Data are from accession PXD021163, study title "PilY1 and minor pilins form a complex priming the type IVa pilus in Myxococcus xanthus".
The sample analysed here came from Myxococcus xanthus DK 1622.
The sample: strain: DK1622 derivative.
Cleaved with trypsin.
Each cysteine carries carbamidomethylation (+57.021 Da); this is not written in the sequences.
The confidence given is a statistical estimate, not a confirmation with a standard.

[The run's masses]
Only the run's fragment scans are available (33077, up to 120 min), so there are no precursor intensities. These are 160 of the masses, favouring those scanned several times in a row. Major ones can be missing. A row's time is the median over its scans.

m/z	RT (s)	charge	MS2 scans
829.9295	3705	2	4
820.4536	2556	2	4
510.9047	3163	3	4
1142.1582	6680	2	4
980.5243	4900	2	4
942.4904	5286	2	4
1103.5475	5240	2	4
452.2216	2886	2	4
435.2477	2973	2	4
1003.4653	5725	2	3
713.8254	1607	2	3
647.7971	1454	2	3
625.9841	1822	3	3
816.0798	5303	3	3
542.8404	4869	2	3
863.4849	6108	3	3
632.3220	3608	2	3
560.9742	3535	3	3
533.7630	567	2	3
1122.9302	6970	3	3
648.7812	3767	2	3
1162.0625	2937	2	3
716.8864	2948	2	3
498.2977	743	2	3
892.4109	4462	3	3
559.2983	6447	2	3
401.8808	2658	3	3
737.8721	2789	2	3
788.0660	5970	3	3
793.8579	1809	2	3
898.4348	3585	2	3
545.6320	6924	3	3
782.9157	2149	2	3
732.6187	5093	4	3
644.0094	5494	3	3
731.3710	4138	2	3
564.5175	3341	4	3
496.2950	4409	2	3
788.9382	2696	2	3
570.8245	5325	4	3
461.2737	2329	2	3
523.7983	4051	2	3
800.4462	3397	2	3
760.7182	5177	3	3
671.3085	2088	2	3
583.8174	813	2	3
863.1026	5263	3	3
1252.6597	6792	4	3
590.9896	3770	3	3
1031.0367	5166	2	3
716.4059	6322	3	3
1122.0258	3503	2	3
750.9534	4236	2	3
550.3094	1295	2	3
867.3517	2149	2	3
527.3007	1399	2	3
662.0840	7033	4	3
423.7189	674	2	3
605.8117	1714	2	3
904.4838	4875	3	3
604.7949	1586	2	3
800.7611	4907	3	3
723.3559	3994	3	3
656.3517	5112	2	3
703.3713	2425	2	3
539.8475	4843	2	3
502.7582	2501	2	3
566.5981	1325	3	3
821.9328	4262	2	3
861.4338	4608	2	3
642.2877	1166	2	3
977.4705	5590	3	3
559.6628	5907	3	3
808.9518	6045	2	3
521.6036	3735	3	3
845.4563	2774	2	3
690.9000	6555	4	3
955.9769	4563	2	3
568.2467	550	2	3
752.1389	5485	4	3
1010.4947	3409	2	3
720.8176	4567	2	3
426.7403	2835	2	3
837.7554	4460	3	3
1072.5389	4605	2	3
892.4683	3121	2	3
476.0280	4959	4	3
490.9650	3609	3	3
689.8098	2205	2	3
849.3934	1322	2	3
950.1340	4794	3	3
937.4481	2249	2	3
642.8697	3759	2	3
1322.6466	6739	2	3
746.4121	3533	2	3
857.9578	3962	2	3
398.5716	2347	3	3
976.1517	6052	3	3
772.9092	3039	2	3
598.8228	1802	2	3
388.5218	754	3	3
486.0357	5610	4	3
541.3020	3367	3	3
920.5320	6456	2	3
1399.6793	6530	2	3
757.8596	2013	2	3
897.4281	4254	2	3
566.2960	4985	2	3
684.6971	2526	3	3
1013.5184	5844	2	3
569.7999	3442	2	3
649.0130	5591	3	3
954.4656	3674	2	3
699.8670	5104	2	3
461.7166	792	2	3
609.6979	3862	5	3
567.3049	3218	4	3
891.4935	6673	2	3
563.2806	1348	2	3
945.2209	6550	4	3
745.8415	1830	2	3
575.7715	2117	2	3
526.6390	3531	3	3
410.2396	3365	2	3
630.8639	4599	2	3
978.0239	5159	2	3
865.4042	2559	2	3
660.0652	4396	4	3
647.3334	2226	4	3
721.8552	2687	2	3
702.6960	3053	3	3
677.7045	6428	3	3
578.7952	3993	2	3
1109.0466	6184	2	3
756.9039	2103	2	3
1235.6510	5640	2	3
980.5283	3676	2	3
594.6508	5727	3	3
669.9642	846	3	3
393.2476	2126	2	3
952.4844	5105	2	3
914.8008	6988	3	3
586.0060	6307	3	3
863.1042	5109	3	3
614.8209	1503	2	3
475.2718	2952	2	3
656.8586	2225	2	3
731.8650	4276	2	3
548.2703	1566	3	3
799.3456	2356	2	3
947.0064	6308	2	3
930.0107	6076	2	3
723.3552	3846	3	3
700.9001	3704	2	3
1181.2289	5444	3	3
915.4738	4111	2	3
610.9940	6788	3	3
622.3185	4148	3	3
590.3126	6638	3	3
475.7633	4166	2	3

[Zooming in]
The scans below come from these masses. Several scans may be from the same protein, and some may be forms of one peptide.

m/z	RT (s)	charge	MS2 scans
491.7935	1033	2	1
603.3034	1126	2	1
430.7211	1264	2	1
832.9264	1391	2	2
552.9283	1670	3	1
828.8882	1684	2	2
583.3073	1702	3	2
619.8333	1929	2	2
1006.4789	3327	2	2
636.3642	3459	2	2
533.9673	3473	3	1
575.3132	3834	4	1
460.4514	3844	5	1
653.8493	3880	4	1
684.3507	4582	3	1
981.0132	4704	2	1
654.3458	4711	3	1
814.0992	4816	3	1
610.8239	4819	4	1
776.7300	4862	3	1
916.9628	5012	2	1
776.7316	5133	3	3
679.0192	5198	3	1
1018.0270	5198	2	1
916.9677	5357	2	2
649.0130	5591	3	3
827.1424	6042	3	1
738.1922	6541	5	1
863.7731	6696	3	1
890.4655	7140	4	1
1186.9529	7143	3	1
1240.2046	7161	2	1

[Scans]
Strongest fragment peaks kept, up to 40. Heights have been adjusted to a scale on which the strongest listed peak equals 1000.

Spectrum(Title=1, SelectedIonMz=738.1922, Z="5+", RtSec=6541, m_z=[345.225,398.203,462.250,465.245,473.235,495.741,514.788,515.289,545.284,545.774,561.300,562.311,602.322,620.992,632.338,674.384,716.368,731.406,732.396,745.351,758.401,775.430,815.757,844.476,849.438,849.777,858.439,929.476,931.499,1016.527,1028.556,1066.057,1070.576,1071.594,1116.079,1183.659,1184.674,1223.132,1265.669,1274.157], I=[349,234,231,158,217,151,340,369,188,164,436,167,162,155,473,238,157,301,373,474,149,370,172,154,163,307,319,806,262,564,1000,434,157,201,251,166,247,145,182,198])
Top hit: KEMLQDIAVLTGGTVVSEDLGHKFETLTLTDLGR
ID confidence: 90%
Identified fragments:
345.225  y3
465.245  b8^2+
561.300  y5
562.311  b10-H2O^2+
674.384  y6
745.351  b6
758.401  y7-NH3
775.430  y7
815.757  y23^3+
849.438  y24^3+
849.777  y24^3+ isotope
858.439  b7
929.476  b8
1016.527  y18^2+
1028.556  b9
1066.057  y19^2+
1223.132  y23^2+
1265.669  y11

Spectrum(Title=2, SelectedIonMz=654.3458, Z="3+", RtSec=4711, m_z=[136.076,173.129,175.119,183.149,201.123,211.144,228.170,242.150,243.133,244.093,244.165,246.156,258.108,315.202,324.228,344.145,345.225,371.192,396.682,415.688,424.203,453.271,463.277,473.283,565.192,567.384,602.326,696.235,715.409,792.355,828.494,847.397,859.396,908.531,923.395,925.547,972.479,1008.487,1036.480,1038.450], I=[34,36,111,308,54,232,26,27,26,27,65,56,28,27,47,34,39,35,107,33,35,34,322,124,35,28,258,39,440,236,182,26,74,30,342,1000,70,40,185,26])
Top hit: KVSSM(ox)QDMIPLLEQVAR
ID confidence: 99%
Identified fragments:
175.119  y1
211.144  b2-NH3
228.170  b2
243.133  int(LE)
244.093  int(QD)
246.156  y2
258.108  int(EQ)
315.202  b3
324.228  int(IPL)
345.225  y3
371.192  int(LEQ)
396.682  b7^2+
453.271  int(PLLE)
463.277  y8^2+
473.283  y4
602.326  y5
715.409  y6
792.355  b7
828.494  y7
859.396  b8-CH4SO
923.395  b8
925.547  y8
972.479  b9-CH4SO
1008.487  a9
1036.480  b9

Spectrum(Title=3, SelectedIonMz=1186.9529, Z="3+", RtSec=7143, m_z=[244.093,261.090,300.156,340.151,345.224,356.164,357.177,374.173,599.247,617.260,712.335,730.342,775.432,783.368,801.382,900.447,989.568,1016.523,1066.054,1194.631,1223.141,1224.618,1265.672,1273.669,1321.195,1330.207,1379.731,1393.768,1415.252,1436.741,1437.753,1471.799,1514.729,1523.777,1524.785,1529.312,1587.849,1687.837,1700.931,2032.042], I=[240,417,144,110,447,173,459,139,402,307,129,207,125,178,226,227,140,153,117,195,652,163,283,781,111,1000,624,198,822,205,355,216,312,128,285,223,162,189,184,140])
Compared with scan 1, this peptide measures about 128.09 Da lighter. Shared peaks include that scan's y3, y7, y11, y18^2+, y19^2+ and y23^2+. Shifted by that mass: scan 1's b6 to 617.260 (b5 here), b7 to 730.342 (b6 here), b8 to 801.382 (b7 here), b9 to 900.447 (b8 here).
Top hit: EMLQDIAVLTGGTVVSEDLGHKFETLTLTDLGR
ID confidence: 99%
Identified fragments:
244.093  int(QD)
261.090  b2
300.156  int(DIA)
345.224  y3
356.164  b3-H2O
357.177  int(LQD)
374.173  b3
599.247  b5-H2O
617.260  b5
712.335  b6-H2O
730.342  b6
775.432  y7
783.368  b7-H2O
801.382  b7
900.447  b8
989.568  y9
1016.523  y18^2+
1066.054  y19^2+
1194.631  y22^2+
1223.141  y23^2+
1265.672  y11
1273.669  y24^2+
1321.195  y25-H2O^2+
1330.207  y25^2+
1379.731  y26^2+
1393.768  y12
1415.252  y27^2+
1471.799  y28^2+
1529.312  y29^2+
1587.849  y14
1700.931  y15
2032.042  y18

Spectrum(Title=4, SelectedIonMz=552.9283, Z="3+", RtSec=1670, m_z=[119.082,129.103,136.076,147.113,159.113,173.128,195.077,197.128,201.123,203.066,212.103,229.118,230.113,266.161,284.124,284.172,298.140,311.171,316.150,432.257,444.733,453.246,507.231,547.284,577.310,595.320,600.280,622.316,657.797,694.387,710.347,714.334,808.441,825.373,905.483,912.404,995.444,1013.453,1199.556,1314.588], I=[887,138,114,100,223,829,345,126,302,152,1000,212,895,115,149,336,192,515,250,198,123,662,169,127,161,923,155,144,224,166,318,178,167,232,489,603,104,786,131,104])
Top hit: TQIDSVTSDYDREK
ID confidence: 99%
Identified fragments:
129.103  y1-H2O
136.076  Imm-Y
147.113  y1
173.128  int(VT-CO)
201.123  int(VT)
203.066  int(DS)
212.103  b2-H2O
229.118  int(ID)
230.113  b2
298.140  int(IDS-H2O)
316.150  int(IDS)
432.257  y3
507.231  y8^2+
547.284  y4
600.280  y10^2+
657.797  y11^2+
710.347  y5
714.334  y12^2+
825.373  y6
912.404  y7
995.444  y8-H2O
1013.453  y8
1199.556  y10
1314.588  y11

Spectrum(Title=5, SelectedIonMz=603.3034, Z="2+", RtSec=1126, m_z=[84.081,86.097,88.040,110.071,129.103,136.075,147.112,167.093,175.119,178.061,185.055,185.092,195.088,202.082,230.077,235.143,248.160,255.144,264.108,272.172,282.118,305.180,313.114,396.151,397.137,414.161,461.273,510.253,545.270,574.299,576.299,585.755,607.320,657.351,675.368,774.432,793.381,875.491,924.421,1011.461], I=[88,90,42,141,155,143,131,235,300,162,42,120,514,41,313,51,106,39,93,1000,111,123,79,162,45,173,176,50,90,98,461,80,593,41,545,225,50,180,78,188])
Top hit: DNTTVVDGVGTK
ID confidence: 99%
Identified fragments:
84.081  Imm-K-NH3
88.040  a1
129.103  y1-H2O
147.112  y1
202.082  a2
230.077  b2
248.160  y2
305.180  y3
313.114  b3-H2O
414.161  b4-H2O
461.273  y5
576.299  y6
657.351  y7-H2O
675.368  y7
774.432  y8
875.491  y9
Another precursor seems to contribute: GHSMADPATYR (2+), giving y1 175.119, b2 195.088, b3 282.118, y5 607.320, y7 793.381, y8 924.421, y9 1011.461

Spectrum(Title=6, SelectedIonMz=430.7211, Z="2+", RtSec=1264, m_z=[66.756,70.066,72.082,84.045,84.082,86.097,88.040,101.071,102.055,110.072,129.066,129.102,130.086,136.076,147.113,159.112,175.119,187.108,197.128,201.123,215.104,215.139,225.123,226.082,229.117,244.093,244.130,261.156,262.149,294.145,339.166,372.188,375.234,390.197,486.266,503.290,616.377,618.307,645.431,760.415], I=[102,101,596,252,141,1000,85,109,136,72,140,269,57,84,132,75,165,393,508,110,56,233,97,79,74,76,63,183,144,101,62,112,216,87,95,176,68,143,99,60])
Top hit: EIDLENK
ID confidence: 99%
Identified fragments:
84.045  Imm-E-H2O
84.082  Imm-K-NH3
86.097  Imm-L/I
88.040  Imm-D
102.055  a1
129.102  y1-H2O
130.086  y1-NH3
147.113  y1
215.139  a2
225.123  b2-H2O
244.130  y2-NH3
261.156  y2
372.188  y3-H2O
390.197  y3
618.307  y5

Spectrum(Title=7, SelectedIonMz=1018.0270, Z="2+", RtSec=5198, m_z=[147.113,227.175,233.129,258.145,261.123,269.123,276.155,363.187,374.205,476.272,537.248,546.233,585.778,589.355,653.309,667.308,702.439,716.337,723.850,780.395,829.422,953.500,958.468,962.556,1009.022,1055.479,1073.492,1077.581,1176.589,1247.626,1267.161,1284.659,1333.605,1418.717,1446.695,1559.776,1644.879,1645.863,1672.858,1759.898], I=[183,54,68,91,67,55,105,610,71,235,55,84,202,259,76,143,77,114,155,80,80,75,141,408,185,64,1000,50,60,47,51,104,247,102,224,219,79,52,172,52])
Top hit: ERMEAVLEDPYILISEK
ID confidence: 99%
Identified fragments:
147.113  y1
227.175  int(IL)
233.129  int(PY-CO)
258.145  y2-H2O
261.123  int(PY)
269.123  b2-NH3
276.155  y2
363.187  y3
374.205  int(PYI)
476.272  y4
537.248  b9^2+
546.233  b4
585.778  b10^2+
589.355  y5
667.308  b11^2+
702.439  y6
716.337  b6
723.850  b12^2+
780.395  b13^2+
829.422  b7
953.500  y16^2+
958.468  b8
962.556  y8
1009.022  p-H2O^2+
1055.479  b9-H2O
1073.492  b9
1077.581  y9
1333.605  b11
1446.695  b12
1559.776  b13
1672.858  b14
1759.898  b15

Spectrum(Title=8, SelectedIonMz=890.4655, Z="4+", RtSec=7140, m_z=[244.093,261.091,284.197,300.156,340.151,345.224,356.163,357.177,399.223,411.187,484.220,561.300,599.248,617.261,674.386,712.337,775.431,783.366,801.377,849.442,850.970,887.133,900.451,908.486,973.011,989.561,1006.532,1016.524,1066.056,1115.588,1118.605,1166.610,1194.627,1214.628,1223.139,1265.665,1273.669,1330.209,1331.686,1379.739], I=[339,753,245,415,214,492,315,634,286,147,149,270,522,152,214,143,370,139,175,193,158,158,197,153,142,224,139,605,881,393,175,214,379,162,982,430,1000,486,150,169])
Same neutral mass as scan 3, at another charge and at about the same time. Shared peaks include scan 3's y11, y18^2+, y19^2+, y22^2+, y23^2+, y24^2+, y25^2+ and y26^2+.
Top hit: EMLQDIAVLTGGTVVSEDLGHKFETLTLTDLGR
ID confidence: 99%
Identified fragments:
244.093  int(QD)
261.091  b2
284.197  int(IAV)
300.156  int(DIA)
345.224  y3
356.163  b3-H2O
357.177  int(LQD)
399.223  int(DIAV)
484.220  b4-H2O
561.300  y5
599.248  b5-H2O
617.261  b5
674.386  y6
712.337  b6-H2O
775.431  y7
783.366  b7-H2O
801.377  b7
849.442  y24^3+
850.970  y15^2+
887.133  y25^3+
900.451  b8
908.486  y16^2+
973.011  y17^2+
989.561  y9
1016.524  y18^2+
1066.056  y19^2+
1115.588  y20^2+
1118.605  y10
1194.627  y22^2+
1214.628  y23-NH3^2+
1223.139  y23^2+
1265.665  y11
1273.669  y24^2+
1330.209  y25^2+
1379.739  y26^2+

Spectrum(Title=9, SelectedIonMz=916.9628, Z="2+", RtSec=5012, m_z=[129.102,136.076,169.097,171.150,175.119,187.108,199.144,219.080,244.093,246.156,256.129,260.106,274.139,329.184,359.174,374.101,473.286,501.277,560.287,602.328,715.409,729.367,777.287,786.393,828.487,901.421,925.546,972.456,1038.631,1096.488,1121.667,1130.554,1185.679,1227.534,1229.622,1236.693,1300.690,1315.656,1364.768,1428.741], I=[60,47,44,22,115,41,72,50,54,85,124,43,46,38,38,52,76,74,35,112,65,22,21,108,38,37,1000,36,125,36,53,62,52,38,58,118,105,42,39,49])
Against scan 2, the neutral mass is about 128.10 Da lighter. The peaks in common include that scan's y1, y2, y4, y5, y6, y7 and y8.
Top hit: VSSMQDM(ox)IPLLEQVAR
ID confidence: 99%
Identified fragments:
169.097  b2-H2O
175.119  y1
187.108  b2
219.080  int(SM)
244.093  int(QD)
246.156  y2
256.129  b3-H2O
260.106  int(MQ)
274.139  b3
473.286  y4
602.328  y5
715.409  y6
777.287  b7-H2O
828.487  y7
925.546  y8
1038.631  y9
1121.667  y10-CH4SO
1236.693  y11-CH4SO
1300.690  y11
1428.741  y12

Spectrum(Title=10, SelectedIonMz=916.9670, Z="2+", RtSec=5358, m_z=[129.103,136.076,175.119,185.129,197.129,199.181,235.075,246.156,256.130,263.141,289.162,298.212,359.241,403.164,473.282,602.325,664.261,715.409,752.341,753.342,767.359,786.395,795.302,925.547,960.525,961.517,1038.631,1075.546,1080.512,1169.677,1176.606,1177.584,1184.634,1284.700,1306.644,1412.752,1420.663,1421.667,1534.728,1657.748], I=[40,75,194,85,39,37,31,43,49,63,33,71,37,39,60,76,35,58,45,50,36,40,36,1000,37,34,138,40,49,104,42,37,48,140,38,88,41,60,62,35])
Same precursor as scan 9, but 6 min later. A modification may sit on another residue here, which would move the fragments between the two sites. Shared peaks include scan 9's y1, y2, y4, y5, y6, y8 and y9.
Top hit: VSSM(ox)QDMIPLLEQVAR
ID confidence: 99%
Identified fragments:
175.119  y1
235.075  int(SM(ox))
246.156  y2
256.130  b3-H2O
403.164  b4-H2O
473.282  y4
602.325  y5
664.261  b6
715.409  y6
795.302  b7
925.547  y8
1038.631  y9
1169.677  y10
1284.700  y11
1412.752  y12

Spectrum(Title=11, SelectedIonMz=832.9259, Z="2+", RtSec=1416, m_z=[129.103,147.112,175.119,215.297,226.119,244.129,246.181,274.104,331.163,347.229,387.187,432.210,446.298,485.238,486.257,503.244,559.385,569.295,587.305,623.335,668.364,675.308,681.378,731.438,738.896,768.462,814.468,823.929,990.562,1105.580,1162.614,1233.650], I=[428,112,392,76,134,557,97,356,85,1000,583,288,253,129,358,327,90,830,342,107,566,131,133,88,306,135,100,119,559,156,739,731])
Top hit: TSDKAGDGTTTATVLAR
ID confidence: 99%
Identified fragments:
175.119  y1
244.129  int(DK)
274.104  int(DGT)
331.163  int(SDK)
432.210  b4
485.238  b5-H2O
503.244  b5
675.308  b7
681.378  y14^2+
731.438  y7
738.896  y15^2+
814.468  y8-H2O
823.929  p-H2O^2+
990.562  y10
1105.580  y11
1162.614  y12
1233.650  y13

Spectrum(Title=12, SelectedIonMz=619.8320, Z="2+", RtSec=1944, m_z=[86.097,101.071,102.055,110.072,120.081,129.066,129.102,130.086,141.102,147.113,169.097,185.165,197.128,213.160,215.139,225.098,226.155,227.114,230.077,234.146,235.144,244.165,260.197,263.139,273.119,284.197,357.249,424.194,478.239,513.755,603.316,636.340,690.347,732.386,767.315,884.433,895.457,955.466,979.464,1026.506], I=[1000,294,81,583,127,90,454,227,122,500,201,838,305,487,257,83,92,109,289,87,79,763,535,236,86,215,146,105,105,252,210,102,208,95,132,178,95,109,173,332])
Top hit: LVAAGHSPMDLK
ID confidence: 99%
Identified fragments:
86.097  Imm-L/I
101.071  int(AG-CO)
110.072  Imm-H
129.066  int(AG)
129.102  y1-H2O
130.086  y1-NH3
147.113  y1
185.165  a2
213.160  b2
225.098  int(HS)
260.197  y2
284.197  b3
478.239  y9^2+
513.755  y10^2+
603.316  y5
636.340  b7
690.347  y6
884.433  y8
955.466  y9
979.464  b10
1026.506  y10

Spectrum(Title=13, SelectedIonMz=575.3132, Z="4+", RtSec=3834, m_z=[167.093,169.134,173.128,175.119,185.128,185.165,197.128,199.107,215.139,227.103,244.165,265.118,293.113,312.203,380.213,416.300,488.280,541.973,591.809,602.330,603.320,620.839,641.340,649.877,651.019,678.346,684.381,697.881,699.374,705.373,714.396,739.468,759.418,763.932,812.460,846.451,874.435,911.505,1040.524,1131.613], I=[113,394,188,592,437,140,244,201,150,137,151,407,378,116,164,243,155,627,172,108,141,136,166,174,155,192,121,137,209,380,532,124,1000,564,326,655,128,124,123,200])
Top hit: AIYEEGLKLVAAGHSPMDLKR
ID confidence: 99%
Identified fragments:
175.119  y1
185.128  b2
265.118  int(YE-CO)
293.113  int(YE)
380.213  y6^2+
416.300  y3
591.809  y11^2+
641.340  y12^2+
651.019  y18^3+
697.881  y13^2+
705.373  y19^3+
759.418  y6
846.451  y7
911.505  y17^2+
1040.524  y9

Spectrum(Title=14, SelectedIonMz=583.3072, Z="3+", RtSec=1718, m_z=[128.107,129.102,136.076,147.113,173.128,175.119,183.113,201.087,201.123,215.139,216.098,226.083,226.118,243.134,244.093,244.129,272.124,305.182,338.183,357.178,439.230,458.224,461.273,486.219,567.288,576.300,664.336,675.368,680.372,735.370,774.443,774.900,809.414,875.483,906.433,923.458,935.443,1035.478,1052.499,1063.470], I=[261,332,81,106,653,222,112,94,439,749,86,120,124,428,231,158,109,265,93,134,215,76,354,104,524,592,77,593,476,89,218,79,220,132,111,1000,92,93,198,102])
Compared with scan 5, the neutral mass is about 542.31 Da heavier. Recurring here: scan 5's y1, y3, y5, y6, y7, y8 and y9.
Top hit: VTVDKDNTTVVDGVGTK
ID confidence: 99%
Identified fragments:
129.102  y1-H2O
147.113  y1
173.128  a2
183.113  b2-H2O
201.123  b2
272.124  int(VDG)
305.182  y3
458.224  int(VDKD)
461.273  y5
576.300  y6
675.368  y7
774.443  y8
875.483  y9

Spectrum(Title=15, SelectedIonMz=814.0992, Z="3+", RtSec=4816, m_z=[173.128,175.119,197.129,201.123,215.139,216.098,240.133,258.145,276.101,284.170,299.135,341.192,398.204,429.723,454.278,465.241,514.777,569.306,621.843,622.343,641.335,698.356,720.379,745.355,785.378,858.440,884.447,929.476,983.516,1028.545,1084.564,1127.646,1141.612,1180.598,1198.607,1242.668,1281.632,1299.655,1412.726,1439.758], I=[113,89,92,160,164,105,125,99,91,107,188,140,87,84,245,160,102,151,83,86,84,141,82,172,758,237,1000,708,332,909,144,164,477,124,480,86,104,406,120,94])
Compared with scan 1, this peptide measures about 1246.65 Da lighter. Recurring here: scan 1's b6, b7, b8, b8^2+ and b9.
Top hit: KEMLQDIAVLTGGTVVSEDLGHK
ID confidence: 99%
Identified fragments:
173.128  int(TV-CO)
197.129  int(LT-H2O)
201.123  int(TV)
215.139  int(LT)
216.098  int(TGG)
240.133  b2-H2O
258.145  b2
284.170  y2
341.192  y3
429.723  b7^2+
454.278  y4
465.241  b8^2+
514.777  b9^2+
569.306  y5
621.843  b11^2+
622.343  b11^2+ isotope
720.379  b14-H2O^2+
745.355  b6
785.378  y7
858.440  b7
884.447  y8
929.476  b8
983.516  y9
1028.545  b9
1084.564  y10
1180.598  y12-H2O
1198.607  y12
1242.668  b11
1281.632  y13-H2O
1299.655  y13
1412.726  y14
1439.758  b14-H2O

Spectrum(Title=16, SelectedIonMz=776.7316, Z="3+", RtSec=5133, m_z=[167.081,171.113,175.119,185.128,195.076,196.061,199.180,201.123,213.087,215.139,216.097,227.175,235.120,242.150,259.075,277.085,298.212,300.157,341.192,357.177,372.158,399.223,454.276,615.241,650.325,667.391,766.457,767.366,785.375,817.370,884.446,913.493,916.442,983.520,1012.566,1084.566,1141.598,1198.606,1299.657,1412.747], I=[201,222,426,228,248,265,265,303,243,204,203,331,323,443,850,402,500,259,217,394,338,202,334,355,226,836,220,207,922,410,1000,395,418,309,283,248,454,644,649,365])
Against scan 15, this peptide measures about 112.10 Da lighter. Shared peaks include that scan's y4, y7, y8, y9, y10, y12, y13 and y14. Moved by the same mass: scan 15's b8 to 817.370 (b7 here), b9 to 916.442 (b8 here).
Top hit: EM(ox)LQDIAVLTGGTVVSEDLGHK
ID confidence: 99%
Identified fragments:
171.113  int(AV)
185.128  int(IA)
201.123  int(TV)
213.087  b2-CH4SO
215.139  int(LT)
216.097  int(TGG)
242.150  int(LQ)
259.075  b2-H2O
277.085  b2
300.157  int(DIA)
341.192  y3
357.177  int(LQD)
372.158  b3-H2O
399.223  int(DIAV)
454.276  y4
615.241  b5-H2O
650.325  y13^2+
767.366  y7-H2O
785.375  y7
817.370  b7
884.446  y8
916.442  b8
983.520  y9
1084.566  y10
1141.598  y11
1198.606  y12
1299.657  y13
1412.747  y14

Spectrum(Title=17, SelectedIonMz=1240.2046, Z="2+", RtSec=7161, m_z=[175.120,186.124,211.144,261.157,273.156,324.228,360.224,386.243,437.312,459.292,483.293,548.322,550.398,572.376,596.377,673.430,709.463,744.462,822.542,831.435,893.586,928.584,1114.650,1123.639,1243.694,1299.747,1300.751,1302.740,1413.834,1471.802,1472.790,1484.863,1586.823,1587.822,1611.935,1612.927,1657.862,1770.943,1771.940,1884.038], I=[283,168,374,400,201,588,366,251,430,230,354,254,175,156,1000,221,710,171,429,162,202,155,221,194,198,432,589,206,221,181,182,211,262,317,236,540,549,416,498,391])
Top hit: SGKPLIIIADDIEGEALATLVVNK
ID confidence: 99%
Identified fragments:
186.124  int(GK)
211.144  int(PL)
261.157  y2
273.156  b3
324.228  int(PLI)
360.224  y3
437.312  int(PLII)
459.292  y4
483.293  b5
550.398  int(PLIII)
572.376  y5
596.377  b6
673.430  y6
709.463  b7
744.462  y7
822.542  b8
893.586  b9
928.584  y9
1114.650  y11
1123.639  b11
1243.694  y12
1471.802  y14
1586.823  y15
1587.822  y15 isotope
1657.862  y16
1770.943  y17
1771.940  y17 isotope
1884.038  y18

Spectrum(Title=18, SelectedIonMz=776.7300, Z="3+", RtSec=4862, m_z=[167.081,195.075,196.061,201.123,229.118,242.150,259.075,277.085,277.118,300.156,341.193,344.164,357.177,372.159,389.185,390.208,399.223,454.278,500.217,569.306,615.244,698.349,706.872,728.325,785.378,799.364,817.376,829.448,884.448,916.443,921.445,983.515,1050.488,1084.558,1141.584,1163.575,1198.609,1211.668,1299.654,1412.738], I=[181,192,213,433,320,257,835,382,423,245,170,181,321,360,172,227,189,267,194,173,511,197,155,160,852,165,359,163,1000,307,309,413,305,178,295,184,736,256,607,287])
Same precursor as scan 16, but 5 min earlier. Recurring here: scan 16's y7, y8, y9, y10, y11, y12, y13 and y14.
Top hit: EM(ox)LQDIAVLTGGTVVSEDLGHK
ID confidence: 99%
Identified fragments:
201.123  int(TV)
229.118  int(DI)
242.150  int(LQ)
259.075  b2-H2O
277.085  b2
300.156  int(DIA)
341.193  y3
357.177  int(LQD)
372.159  b3-H2O
389.185  int(M(ox)LQ)
399.223  int(DIAV)
454.278  y4
500.217  b4-H2O
569.306  y5
615.244  b5-H2O
698.349  y6
706.872  y14^2+
728.325  b6-H2O
785.378  y7
799.364  b7-H2O
817.376  b7
884.448  y8
916.443  b8
983.515  y9
1084.558  y10
1141.584  y11
1198.609  y12
1299.654  y13
1412.738  y14

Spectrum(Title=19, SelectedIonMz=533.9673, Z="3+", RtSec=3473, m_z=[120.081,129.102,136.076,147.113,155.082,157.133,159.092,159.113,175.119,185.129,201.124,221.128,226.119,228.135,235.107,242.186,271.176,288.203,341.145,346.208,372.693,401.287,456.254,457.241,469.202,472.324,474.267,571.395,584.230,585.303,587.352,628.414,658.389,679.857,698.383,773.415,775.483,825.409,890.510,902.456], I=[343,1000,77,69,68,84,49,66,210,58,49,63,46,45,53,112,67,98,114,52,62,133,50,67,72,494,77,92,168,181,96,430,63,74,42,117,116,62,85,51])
Top hit: LKPGGEQDFGVAIIR
ID confidence: 99%
Identified fragments:
120.081  Imm-F
155.082  int(PG)
157.133  int(AI-CO)
175.119  y1
185.129  int(AI)
228.135  int(GVA)
242.186  b2
271.176  y2-NH3
288.203  y2
341.145  int(PGGE)
401.287  y3
469.202  int(PGGEQ)
472.324  y4
571.395  y5
584.230  int(PGGEQD)
628.414  y6
679.857  y13^2+
775.483  y7
825.409  b8
890.510  y8
Another precursor seems to contribute: NKLNDLEDALQQAK (3+), giving y1 147.113, y3 346.208, y4 474.267, b5 585.303, y5 587.352, y6 658.389, b6 698.383, y7 773.415, y8 902.456

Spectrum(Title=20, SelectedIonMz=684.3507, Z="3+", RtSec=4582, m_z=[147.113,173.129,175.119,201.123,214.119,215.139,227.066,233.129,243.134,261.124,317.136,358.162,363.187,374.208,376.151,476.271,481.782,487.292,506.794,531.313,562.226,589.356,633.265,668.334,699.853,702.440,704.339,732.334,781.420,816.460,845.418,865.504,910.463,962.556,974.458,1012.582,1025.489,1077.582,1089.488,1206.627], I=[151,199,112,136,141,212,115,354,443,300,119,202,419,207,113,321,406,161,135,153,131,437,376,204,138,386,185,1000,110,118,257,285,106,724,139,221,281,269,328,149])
Compared with scan 7, this peptide measures about 15.99 Da heavier. Shared peaks include scan 7's y1, y3, y4, y5, y6, y8 and y9. Shifted by that mass: scan 7's b4 to 562.226, b6 to 732.334, b7 to 845.418, b8 to 974.458, b9 to 1089.488.
Top hit: ERM(ox)EAVLEDPYILISEK
ID confidence: 99%
Identified fragments:
147.113  y1
173.129  int(IS-CO)
201.123  int(IS)
215.139  int(LE-CO)
233.129  int(PY-CO)
243.134  int(LE)
261.124  int(PY)
317.136  b5^2+
358.162  int(LED)
363.187  y3
374.208  int(PYI)
376.151  int(DPY)
476.271  y4
481.782  y8^2+
487.292  int(PYIL)
562.226  b4
589.356  y5
633.265  b5
668.334  b6-CH4SO
702.440  y6
704.339  a6
732.334  b6
781.420  b7-CH4SO
845.418  b7
865.504  y7
910.463  b8-CH4SO
962.556  y8
974.458  b8
1025.489  b9-CH4SO
1077.582  y9
1089.488  b9
1206.627  y10

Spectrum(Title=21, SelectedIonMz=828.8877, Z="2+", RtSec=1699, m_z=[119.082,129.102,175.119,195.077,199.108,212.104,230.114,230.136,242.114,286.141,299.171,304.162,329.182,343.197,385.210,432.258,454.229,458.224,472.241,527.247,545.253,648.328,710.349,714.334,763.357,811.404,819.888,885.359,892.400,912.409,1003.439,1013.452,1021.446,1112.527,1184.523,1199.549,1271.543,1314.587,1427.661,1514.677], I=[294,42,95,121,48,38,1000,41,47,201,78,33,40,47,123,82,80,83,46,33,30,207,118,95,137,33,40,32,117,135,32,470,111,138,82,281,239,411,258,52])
The same neutral mass as scan 4, in a different charge state and at about the same time. Recurring here: that scan's b2, y3, y5, y7, y8, y10, y11 and y12^2+.
Top hit: TQIDSVTSDYDREK
ID confidence: 99%
Identified fragments:
129.102  y1-H2O
212.104  b2-H2O
230.114  b2
343.197  b3
432.258  y3
458.224  b4
527.247  b5-H2O
545.253  b5
710.349  y5
714.334  y12^2+
819.888  p-H2O^2+
912.409  y7
1013.452  y8
1112.527  y9
1199.549  y10
1314.587  y11
1427.661  y12

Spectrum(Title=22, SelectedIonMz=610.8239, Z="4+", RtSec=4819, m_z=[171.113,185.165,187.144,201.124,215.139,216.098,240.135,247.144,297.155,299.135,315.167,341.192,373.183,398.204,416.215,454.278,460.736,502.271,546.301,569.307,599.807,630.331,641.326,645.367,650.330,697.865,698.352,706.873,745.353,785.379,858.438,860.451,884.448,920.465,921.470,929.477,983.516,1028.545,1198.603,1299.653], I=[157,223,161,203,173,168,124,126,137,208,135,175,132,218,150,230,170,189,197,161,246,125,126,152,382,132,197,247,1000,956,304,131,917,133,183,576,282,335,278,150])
The same neutral mass as scan 15, in a different charge state and at about the same time. Recurring here: that scan's y3, y4, y5, y7, y8, y9, y12 and y13.
Top hit: KEMLQDIAVLTGGTVVSEDLGHK
ID confidence: 99%
Identified fragments:
171.113  int(AV)
187.144  int(LT-CO)
201.124  int(TV)
215.139  int(LT)
216.098  int(TGG)
240.135  b2-H2O
315.167  int(GGTV)
341.192  y3
373.183  b6^2+
454.278  y4
502.271  b4
569.307  y5
599.807  y12^2+
630.331  b5
641.326  y13-H2O^2+
650.330  y13^2+
697.865  y14-H2O^2+
698.352  y6
706.873  y14^2+
745.353  b6
785.379  y7
858.438  b7
884.448  y8
929.477  b8
983.516  y9
1028.545  b9
1198.603  y12
1299.653  y13

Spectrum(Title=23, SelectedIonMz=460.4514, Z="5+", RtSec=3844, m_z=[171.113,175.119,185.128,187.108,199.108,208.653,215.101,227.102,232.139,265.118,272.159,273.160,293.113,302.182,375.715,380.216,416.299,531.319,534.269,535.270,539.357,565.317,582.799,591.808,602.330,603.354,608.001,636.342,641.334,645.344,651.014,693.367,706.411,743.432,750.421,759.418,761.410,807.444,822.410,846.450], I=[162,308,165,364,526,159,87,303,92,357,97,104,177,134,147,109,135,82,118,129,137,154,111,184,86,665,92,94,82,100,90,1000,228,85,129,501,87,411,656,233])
The same neutral mass as scan 13, at another charge and at about the same time. The peaks in common include that scan's y1, y3, y6, y6^2+, y7, y11^2+, y12^2+ and y18^3+.
Top hit: AIYEEGLKLVAAGHSPMDLKR
ID confidence: 99%
Identified fragments:
175.119  y1
185.128  b2
208.653  y3^2+
380.216  y6^2+
416.299  y3
531.319  y4
582.799  y11-H2O^2+
591.808  y11^2+
608.001  y17^3+
641.334  y12^2+
645.344  y5-NH3
651.014  y18^3+
759.418  y6
761.410  b15-H2O^2+
846.450  y7

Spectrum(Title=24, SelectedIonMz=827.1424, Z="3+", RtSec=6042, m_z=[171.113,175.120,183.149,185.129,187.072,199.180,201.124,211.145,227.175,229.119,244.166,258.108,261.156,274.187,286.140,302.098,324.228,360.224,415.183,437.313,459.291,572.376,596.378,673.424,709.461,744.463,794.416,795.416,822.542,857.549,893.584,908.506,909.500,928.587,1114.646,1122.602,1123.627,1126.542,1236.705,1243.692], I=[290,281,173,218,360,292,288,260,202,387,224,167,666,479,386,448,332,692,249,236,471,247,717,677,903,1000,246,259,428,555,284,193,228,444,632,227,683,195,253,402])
The same neutral mass as scan 17, in a different charge state, but 19 min earlier. Recurring here: scan 17's y3, y4, y5, y6, y7, y9, y11 and y12.
Top hit: SGKPLIIIADDIEGEALATLVVNK
ID confidence: 99%
Identified fragments:
183.149  int(PL-CO)
185.129  int(IA)
187.072  int(AD)
199.180  int(LI-CO)
201.124  int(DI-CO)
211.145  int(PL)
227.175  int(LI)
229.119  int(DI)
258.108  int(GEA)
261.156  y2
302.098  int(ADD)
324.228  int(PLI)
360.224  y3
415.183  int(IADD)
437.313  int(PLII)
459.291  y4
572.376  y5
596.378  b6
673.424  y6
709.461  b7
744.463  y7
822.542  b8
857.549  y8
893.584  b9
928.587  y9
1114.646  y11
1123.627  b11
1243.692  y12

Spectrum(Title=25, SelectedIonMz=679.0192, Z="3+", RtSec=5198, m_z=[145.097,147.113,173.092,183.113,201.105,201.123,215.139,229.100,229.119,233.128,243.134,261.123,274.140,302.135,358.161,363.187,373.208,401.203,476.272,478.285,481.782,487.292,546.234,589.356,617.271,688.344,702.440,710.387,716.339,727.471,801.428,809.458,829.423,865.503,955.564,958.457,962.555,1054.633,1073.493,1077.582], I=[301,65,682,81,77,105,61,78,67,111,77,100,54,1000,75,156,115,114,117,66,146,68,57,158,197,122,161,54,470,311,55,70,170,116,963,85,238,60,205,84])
Same neutral mass as scan 7, in a different charge state and at about the same time. Recurring here: scan 7's b9, y1, y3, y4, y5, y6, y8 and y9.
Top hit: ERMEAVLEDPYILISEK
ID confidence: 99%
Identified fragments:
147.113  y1
173.092  y3-H2O^2+
183.113  int(IS-H2O)
201.123  int(IS)
215.139  int(LE-CO)
233.128  int(PY-CO)
243.134  int(LE)
261.123  int(PY)
358.161  int(LED)
363.187  y3
476.272  y4
481.782  y8^2+
487.292  int(PYIL)
546.234  b4
589.356  y5
617.271  b5
688.344  a6
702.440  y6
716.339  b6
801.428  a7
829.423  b7
865.503  y7
958.457  b8
962.555  y8
1073.493  b9
1077.582  y9

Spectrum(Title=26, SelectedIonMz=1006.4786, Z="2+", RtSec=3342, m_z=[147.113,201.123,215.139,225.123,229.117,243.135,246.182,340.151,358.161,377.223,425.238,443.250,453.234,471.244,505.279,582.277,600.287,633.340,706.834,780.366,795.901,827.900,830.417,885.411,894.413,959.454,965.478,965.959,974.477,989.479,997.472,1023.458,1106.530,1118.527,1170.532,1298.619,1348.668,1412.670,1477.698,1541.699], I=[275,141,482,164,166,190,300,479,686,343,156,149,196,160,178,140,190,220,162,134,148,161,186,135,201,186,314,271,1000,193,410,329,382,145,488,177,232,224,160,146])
Compared with scan 6, the neutral mass is about 1151.52 Da heavier. The peaks in common include scan 6's y1. Shifted by that mass: that scan's y2 to 1412.670 (y12 here), y3 to 1541.699 (y13 here).
Top hit: EIDLENKFENM(ox)GAQMVK
ID confidence: 99%
Identified fragments:
147.113  y1
201.123  int(ID-CO)
215.139  a2
225.123  b2-H2O
229.117  int(ID)
243.135  b2
246.182  y2
340.151  b3-H2O
358.161  b3
377.223  y3
443.250  a4
453.234  b4-H2O
471.244  b4
505.279  y4
582.277  b5-H2O
600.287  b5
633.340  y6
706.834  y12^2+
780.366  y7
795.901  y14-CH4SO^2+
827.900  y14^2+
830.417  y8-CH4SO
885.411  y15^2+
894.413  y8
959.454  y9-CH4SO
974.477  p-CH4SO^2+
989.479  b8
997.472  p-H2O^2+
1023.458  y9
1106.530  y10-CH4SO
1118.527  b9
1170.532  y10
1298.619  y11
1348.668  y12-CH4SO
1412.670  y12
1541.699  y13

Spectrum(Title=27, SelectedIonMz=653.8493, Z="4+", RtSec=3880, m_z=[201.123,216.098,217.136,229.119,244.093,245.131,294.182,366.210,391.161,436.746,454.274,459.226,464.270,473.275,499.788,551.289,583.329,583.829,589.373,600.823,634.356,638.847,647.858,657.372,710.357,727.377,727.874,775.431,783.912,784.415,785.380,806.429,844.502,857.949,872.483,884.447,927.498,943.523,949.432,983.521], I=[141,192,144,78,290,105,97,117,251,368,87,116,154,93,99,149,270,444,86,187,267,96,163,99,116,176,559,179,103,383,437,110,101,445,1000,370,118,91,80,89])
Against scan 16, this peptide measures about 284.20 Da heavier. The peaks in common include scan 16's y4, y7, y8 and y9.
Top hit: RKEM(ox)LQDIAVLTGGTVVSEDLGHK
ID confidence: 90%
Identified fragments:
216.098  int(TGG)
454.274  y4
459.226  b7^2+
551.289  b9^2+
600.823  b10^2+
657.372  b11^2+
727.874  b13-NH3^2+
784.415  b6-H2O
785.380  y7
806.429  b15-H2O^2+
884.447  y8
983.521  y9

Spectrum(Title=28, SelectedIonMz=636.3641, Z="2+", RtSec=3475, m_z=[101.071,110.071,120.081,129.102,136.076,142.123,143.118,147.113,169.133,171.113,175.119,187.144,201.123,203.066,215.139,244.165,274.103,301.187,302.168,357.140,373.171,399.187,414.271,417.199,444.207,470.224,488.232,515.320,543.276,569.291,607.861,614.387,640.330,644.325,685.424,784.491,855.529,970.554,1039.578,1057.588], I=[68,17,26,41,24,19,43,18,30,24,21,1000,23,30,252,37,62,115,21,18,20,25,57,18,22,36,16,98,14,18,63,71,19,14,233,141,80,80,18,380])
Top hit: TLSDAVAVTLGPK
ID confidence: 99%
Identified fragments:
129.102  y1-H2O
143.118  int(AV-CO)
147.113  y1
171.113  int(AV)
187.144  a2
201.123  int(LS)
203.066  int(SD)
215.139  b2
244.165  y2
274.103  int(SDA)
301.187  y3
302.168  b3
373.171  int(SDAV)
399.187  b4-H2O
414.271  y4
417.199  b4
470.224  b5-H2O
488.232  b5
515.320  y5
569.291  b6-H2O
614.387  y6
640.330  b7-H2O
685.424  y7
784.491  y8
855.529  y9
970.554  y10
1039.578  y11-H2O
1057.588  y11

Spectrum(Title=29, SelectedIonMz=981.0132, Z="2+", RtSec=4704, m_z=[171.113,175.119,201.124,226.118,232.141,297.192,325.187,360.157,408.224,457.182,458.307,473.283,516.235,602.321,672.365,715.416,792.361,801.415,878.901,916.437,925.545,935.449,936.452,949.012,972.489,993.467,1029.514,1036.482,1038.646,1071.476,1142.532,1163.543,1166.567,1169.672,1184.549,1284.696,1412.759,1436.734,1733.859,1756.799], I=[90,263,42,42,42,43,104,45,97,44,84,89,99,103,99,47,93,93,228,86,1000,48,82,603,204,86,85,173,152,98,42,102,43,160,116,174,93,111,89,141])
Same neutral mass as scan 2, in a different charge state and at about the same time. Recurring here: that scan's b7, b9, y1, y4, y5, y6 and y8.
Top hit: KVSSM(ox)QDMIPLLEQVAR
ID confidence: 99%
Identified fragments:
171.113  int(VA)
175.119  y1
297.192  b3-H2O
360.157  int(DMI)
473.283  y4
602.321  y5
715.416  y6
792.361  b7
925.545  y8
949.012  p-CH4SO^2+
972.489  p-NH3^2+
1036.482  b9
1038.646  y9
1169.672  y10
1284.696  y11
1412.759  y12
1733.859  y15

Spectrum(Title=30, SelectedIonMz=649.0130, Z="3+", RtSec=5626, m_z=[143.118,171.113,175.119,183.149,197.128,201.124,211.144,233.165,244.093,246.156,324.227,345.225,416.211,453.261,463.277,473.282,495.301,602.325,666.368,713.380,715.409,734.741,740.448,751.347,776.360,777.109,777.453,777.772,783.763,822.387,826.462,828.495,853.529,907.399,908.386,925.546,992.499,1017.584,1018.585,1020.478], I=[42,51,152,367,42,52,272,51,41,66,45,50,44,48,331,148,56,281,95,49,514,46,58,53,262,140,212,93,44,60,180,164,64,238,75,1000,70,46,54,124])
Against scan 29, this peptide measures about 15.99 Da lighter. The peaks in common include that scan's y1, y4, y5, y6 and y8. Moved by the same mass: that scan's b7 to 776.360, b9 to 1020.478.
Top hit: KVSSMQDMIPLLEQVAR
ID confidence: 99%
Identified fragments:
143.118  int(VA-CO)
171.113  int(VA)
175.119  y1
211.144  b2-NH3
244.093  int(QD)
246.156  y2
324.227  int(IPL)
345.225  y3
463.277  y8^2+
473.282  y4
602.325  y5
715.409  y6
776.360  b7
828.495  y7
907.399  b8
925.546  y8
1020.478  b9

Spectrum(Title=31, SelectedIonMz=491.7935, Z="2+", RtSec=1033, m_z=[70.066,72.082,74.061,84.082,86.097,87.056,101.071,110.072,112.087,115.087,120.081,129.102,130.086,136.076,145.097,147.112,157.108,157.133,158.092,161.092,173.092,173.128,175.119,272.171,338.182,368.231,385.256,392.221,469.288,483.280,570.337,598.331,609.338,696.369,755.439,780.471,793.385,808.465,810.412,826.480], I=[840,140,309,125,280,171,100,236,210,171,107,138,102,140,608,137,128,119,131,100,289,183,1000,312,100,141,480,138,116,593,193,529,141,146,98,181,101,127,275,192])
Top hit: RALQEPLR
ID confidence: 99%
Identified fragments:
70.066  Imm-P
86.097  Imm-L/I
101.071  Imm-Q
112.087  Imm-R-NH3
157.108  y1-H2O
158.092  y1-NH3
175.119  y1
368.231  y3-NH3
385.256  y3
469.288  b4
483.280  p-NH3^2+
570.337  a5
598.331  b5
755.439  y6
780.471  a7
808.465  b7
826.480  y7

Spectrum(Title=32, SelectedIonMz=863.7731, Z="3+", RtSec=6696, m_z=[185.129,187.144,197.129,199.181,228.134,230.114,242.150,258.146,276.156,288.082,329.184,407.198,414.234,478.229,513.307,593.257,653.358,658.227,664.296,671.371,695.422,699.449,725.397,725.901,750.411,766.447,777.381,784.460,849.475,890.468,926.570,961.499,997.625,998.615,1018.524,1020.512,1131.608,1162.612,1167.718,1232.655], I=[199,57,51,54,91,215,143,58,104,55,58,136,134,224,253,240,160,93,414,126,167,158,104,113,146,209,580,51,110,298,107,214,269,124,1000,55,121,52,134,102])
Top hit: AITQVGTISANGDETIGAIIADAMEK
ID confidence: 99%
Identified fragments:
185.129  b2
228.134  int(QV)
230.114  int(TQ)
242.150  int(IGA)
258.146  y2-H2O
276.156  y2
329.184  int(TQV)
407.198  y3
414.234  b4
478.229  y4
513.307  b5
593.257  y5
653.358  b7-H2O
664.296  y6
671.371  b7
766.447  b8-H2O
777.381  y7
784.460  b8
890.468  y8
961.499  y9
1018.524  y10
1131.608  y11
1232.655  y12

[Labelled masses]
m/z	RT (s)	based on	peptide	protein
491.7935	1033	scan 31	RALQEPLR	groEL1
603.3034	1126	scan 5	DNTTVVDGVGTK	groEL1
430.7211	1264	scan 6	EIDLENK	groEL1
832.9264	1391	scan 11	TSDKAGDGTTTATVLAR	groEL1
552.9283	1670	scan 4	TQIDSVTSDYDREK	groEL1
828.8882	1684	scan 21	TQIDSVTSDYDREK	groEL1
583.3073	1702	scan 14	VTVDKDNTTVVDGVGTK	groEL1
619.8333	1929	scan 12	LVAAGHSPMDLK	groEL1
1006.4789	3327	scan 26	EIDLENKFENM(ox)GAQMVK	groEL1
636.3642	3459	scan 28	TLSDAVAVTLGPK	groEL1
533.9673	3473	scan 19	LKPGGEQDFGVAIIR	groEL1
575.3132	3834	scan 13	AIYEEGLKLVAAGHSPMDLKR	groEL1
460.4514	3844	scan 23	AIYEEGLKLVAAGHSPMDLKR	groEL1
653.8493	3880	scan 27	RKEM(ox)LQDIAVLTGGTVVSEDLGHK	groEL1
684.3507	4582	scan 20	ERM(ox)EAVLEDPYILISEK	groEL1
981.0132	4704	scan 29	KVSSM(ox)QDMIPLLEQVAR	groEL1
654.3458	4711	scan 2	KVSSM(ox)QDMIPLLEQVAR	groEL1
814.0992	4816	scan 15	KEMLQDIAVLTGGTVVSEDLGHK	groEL1
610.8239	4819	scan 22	KEMLQDIAVLTGGTVVSEDLGHK	groEL1
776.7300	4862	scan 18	EM(ox)LQDIAVLTGGTVVSEDLGHK	groEL1
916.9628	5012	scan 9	VSSMQDM(ox)IPLLEQVAR	groEL1
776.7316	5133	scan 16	EM(ox)LQDIAVLTGGTVVSEDLGHK	groEL1
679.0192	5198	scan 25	ERMEAVLEDPYILISEK	groEL1
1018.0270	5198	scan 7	ERMEAVLEDPYILISEK	groEL1
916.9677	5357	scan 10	VSSM(ox)QDMIPLLEQVAR	groEL1
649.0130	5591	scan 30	KVSSMQDMIPLLEQVAR	groEL1
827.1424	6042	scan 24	SGKPLIIIADDIEGEALATLVVNK	groEL1
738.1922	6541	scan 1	KEMLQDIAVLTGGTVVSEDLGHKFETLTLTDLGR	groEL1
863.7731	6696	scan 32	AITQVGTISANGDETIGAIIADAMEK	groEL1
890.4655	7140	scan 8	EMLQDIAVLTGGTVVSEDLGHKFETLTLTDLGR	groEL1
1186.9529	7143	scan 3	EMLQDIAVLTGGTVVSEDLGHKFETLTLTDLGR	groEL1
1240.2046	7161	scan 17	SGKPLIIIADDIEGEALATLVVNK	groEL1

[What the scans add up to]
- Scans 1, 2, 3, 4, 5, 6, 7, 8, 9, 10, 11, 12, 13, 14, 15, 16, 17, 18, 19, 20, 21, 22, 23, 24, 25, 26, 27, 28, 29, 30, 31 and 32: 21 peptides of Chaperonin GroEL 1 (groEL1, Q1D3Y5). These scans cover residues 22-34, 59-75, 81-118, 143-168, 209-266, 285-319, 323-339, 351-364 and 429-451 of its 547 residues.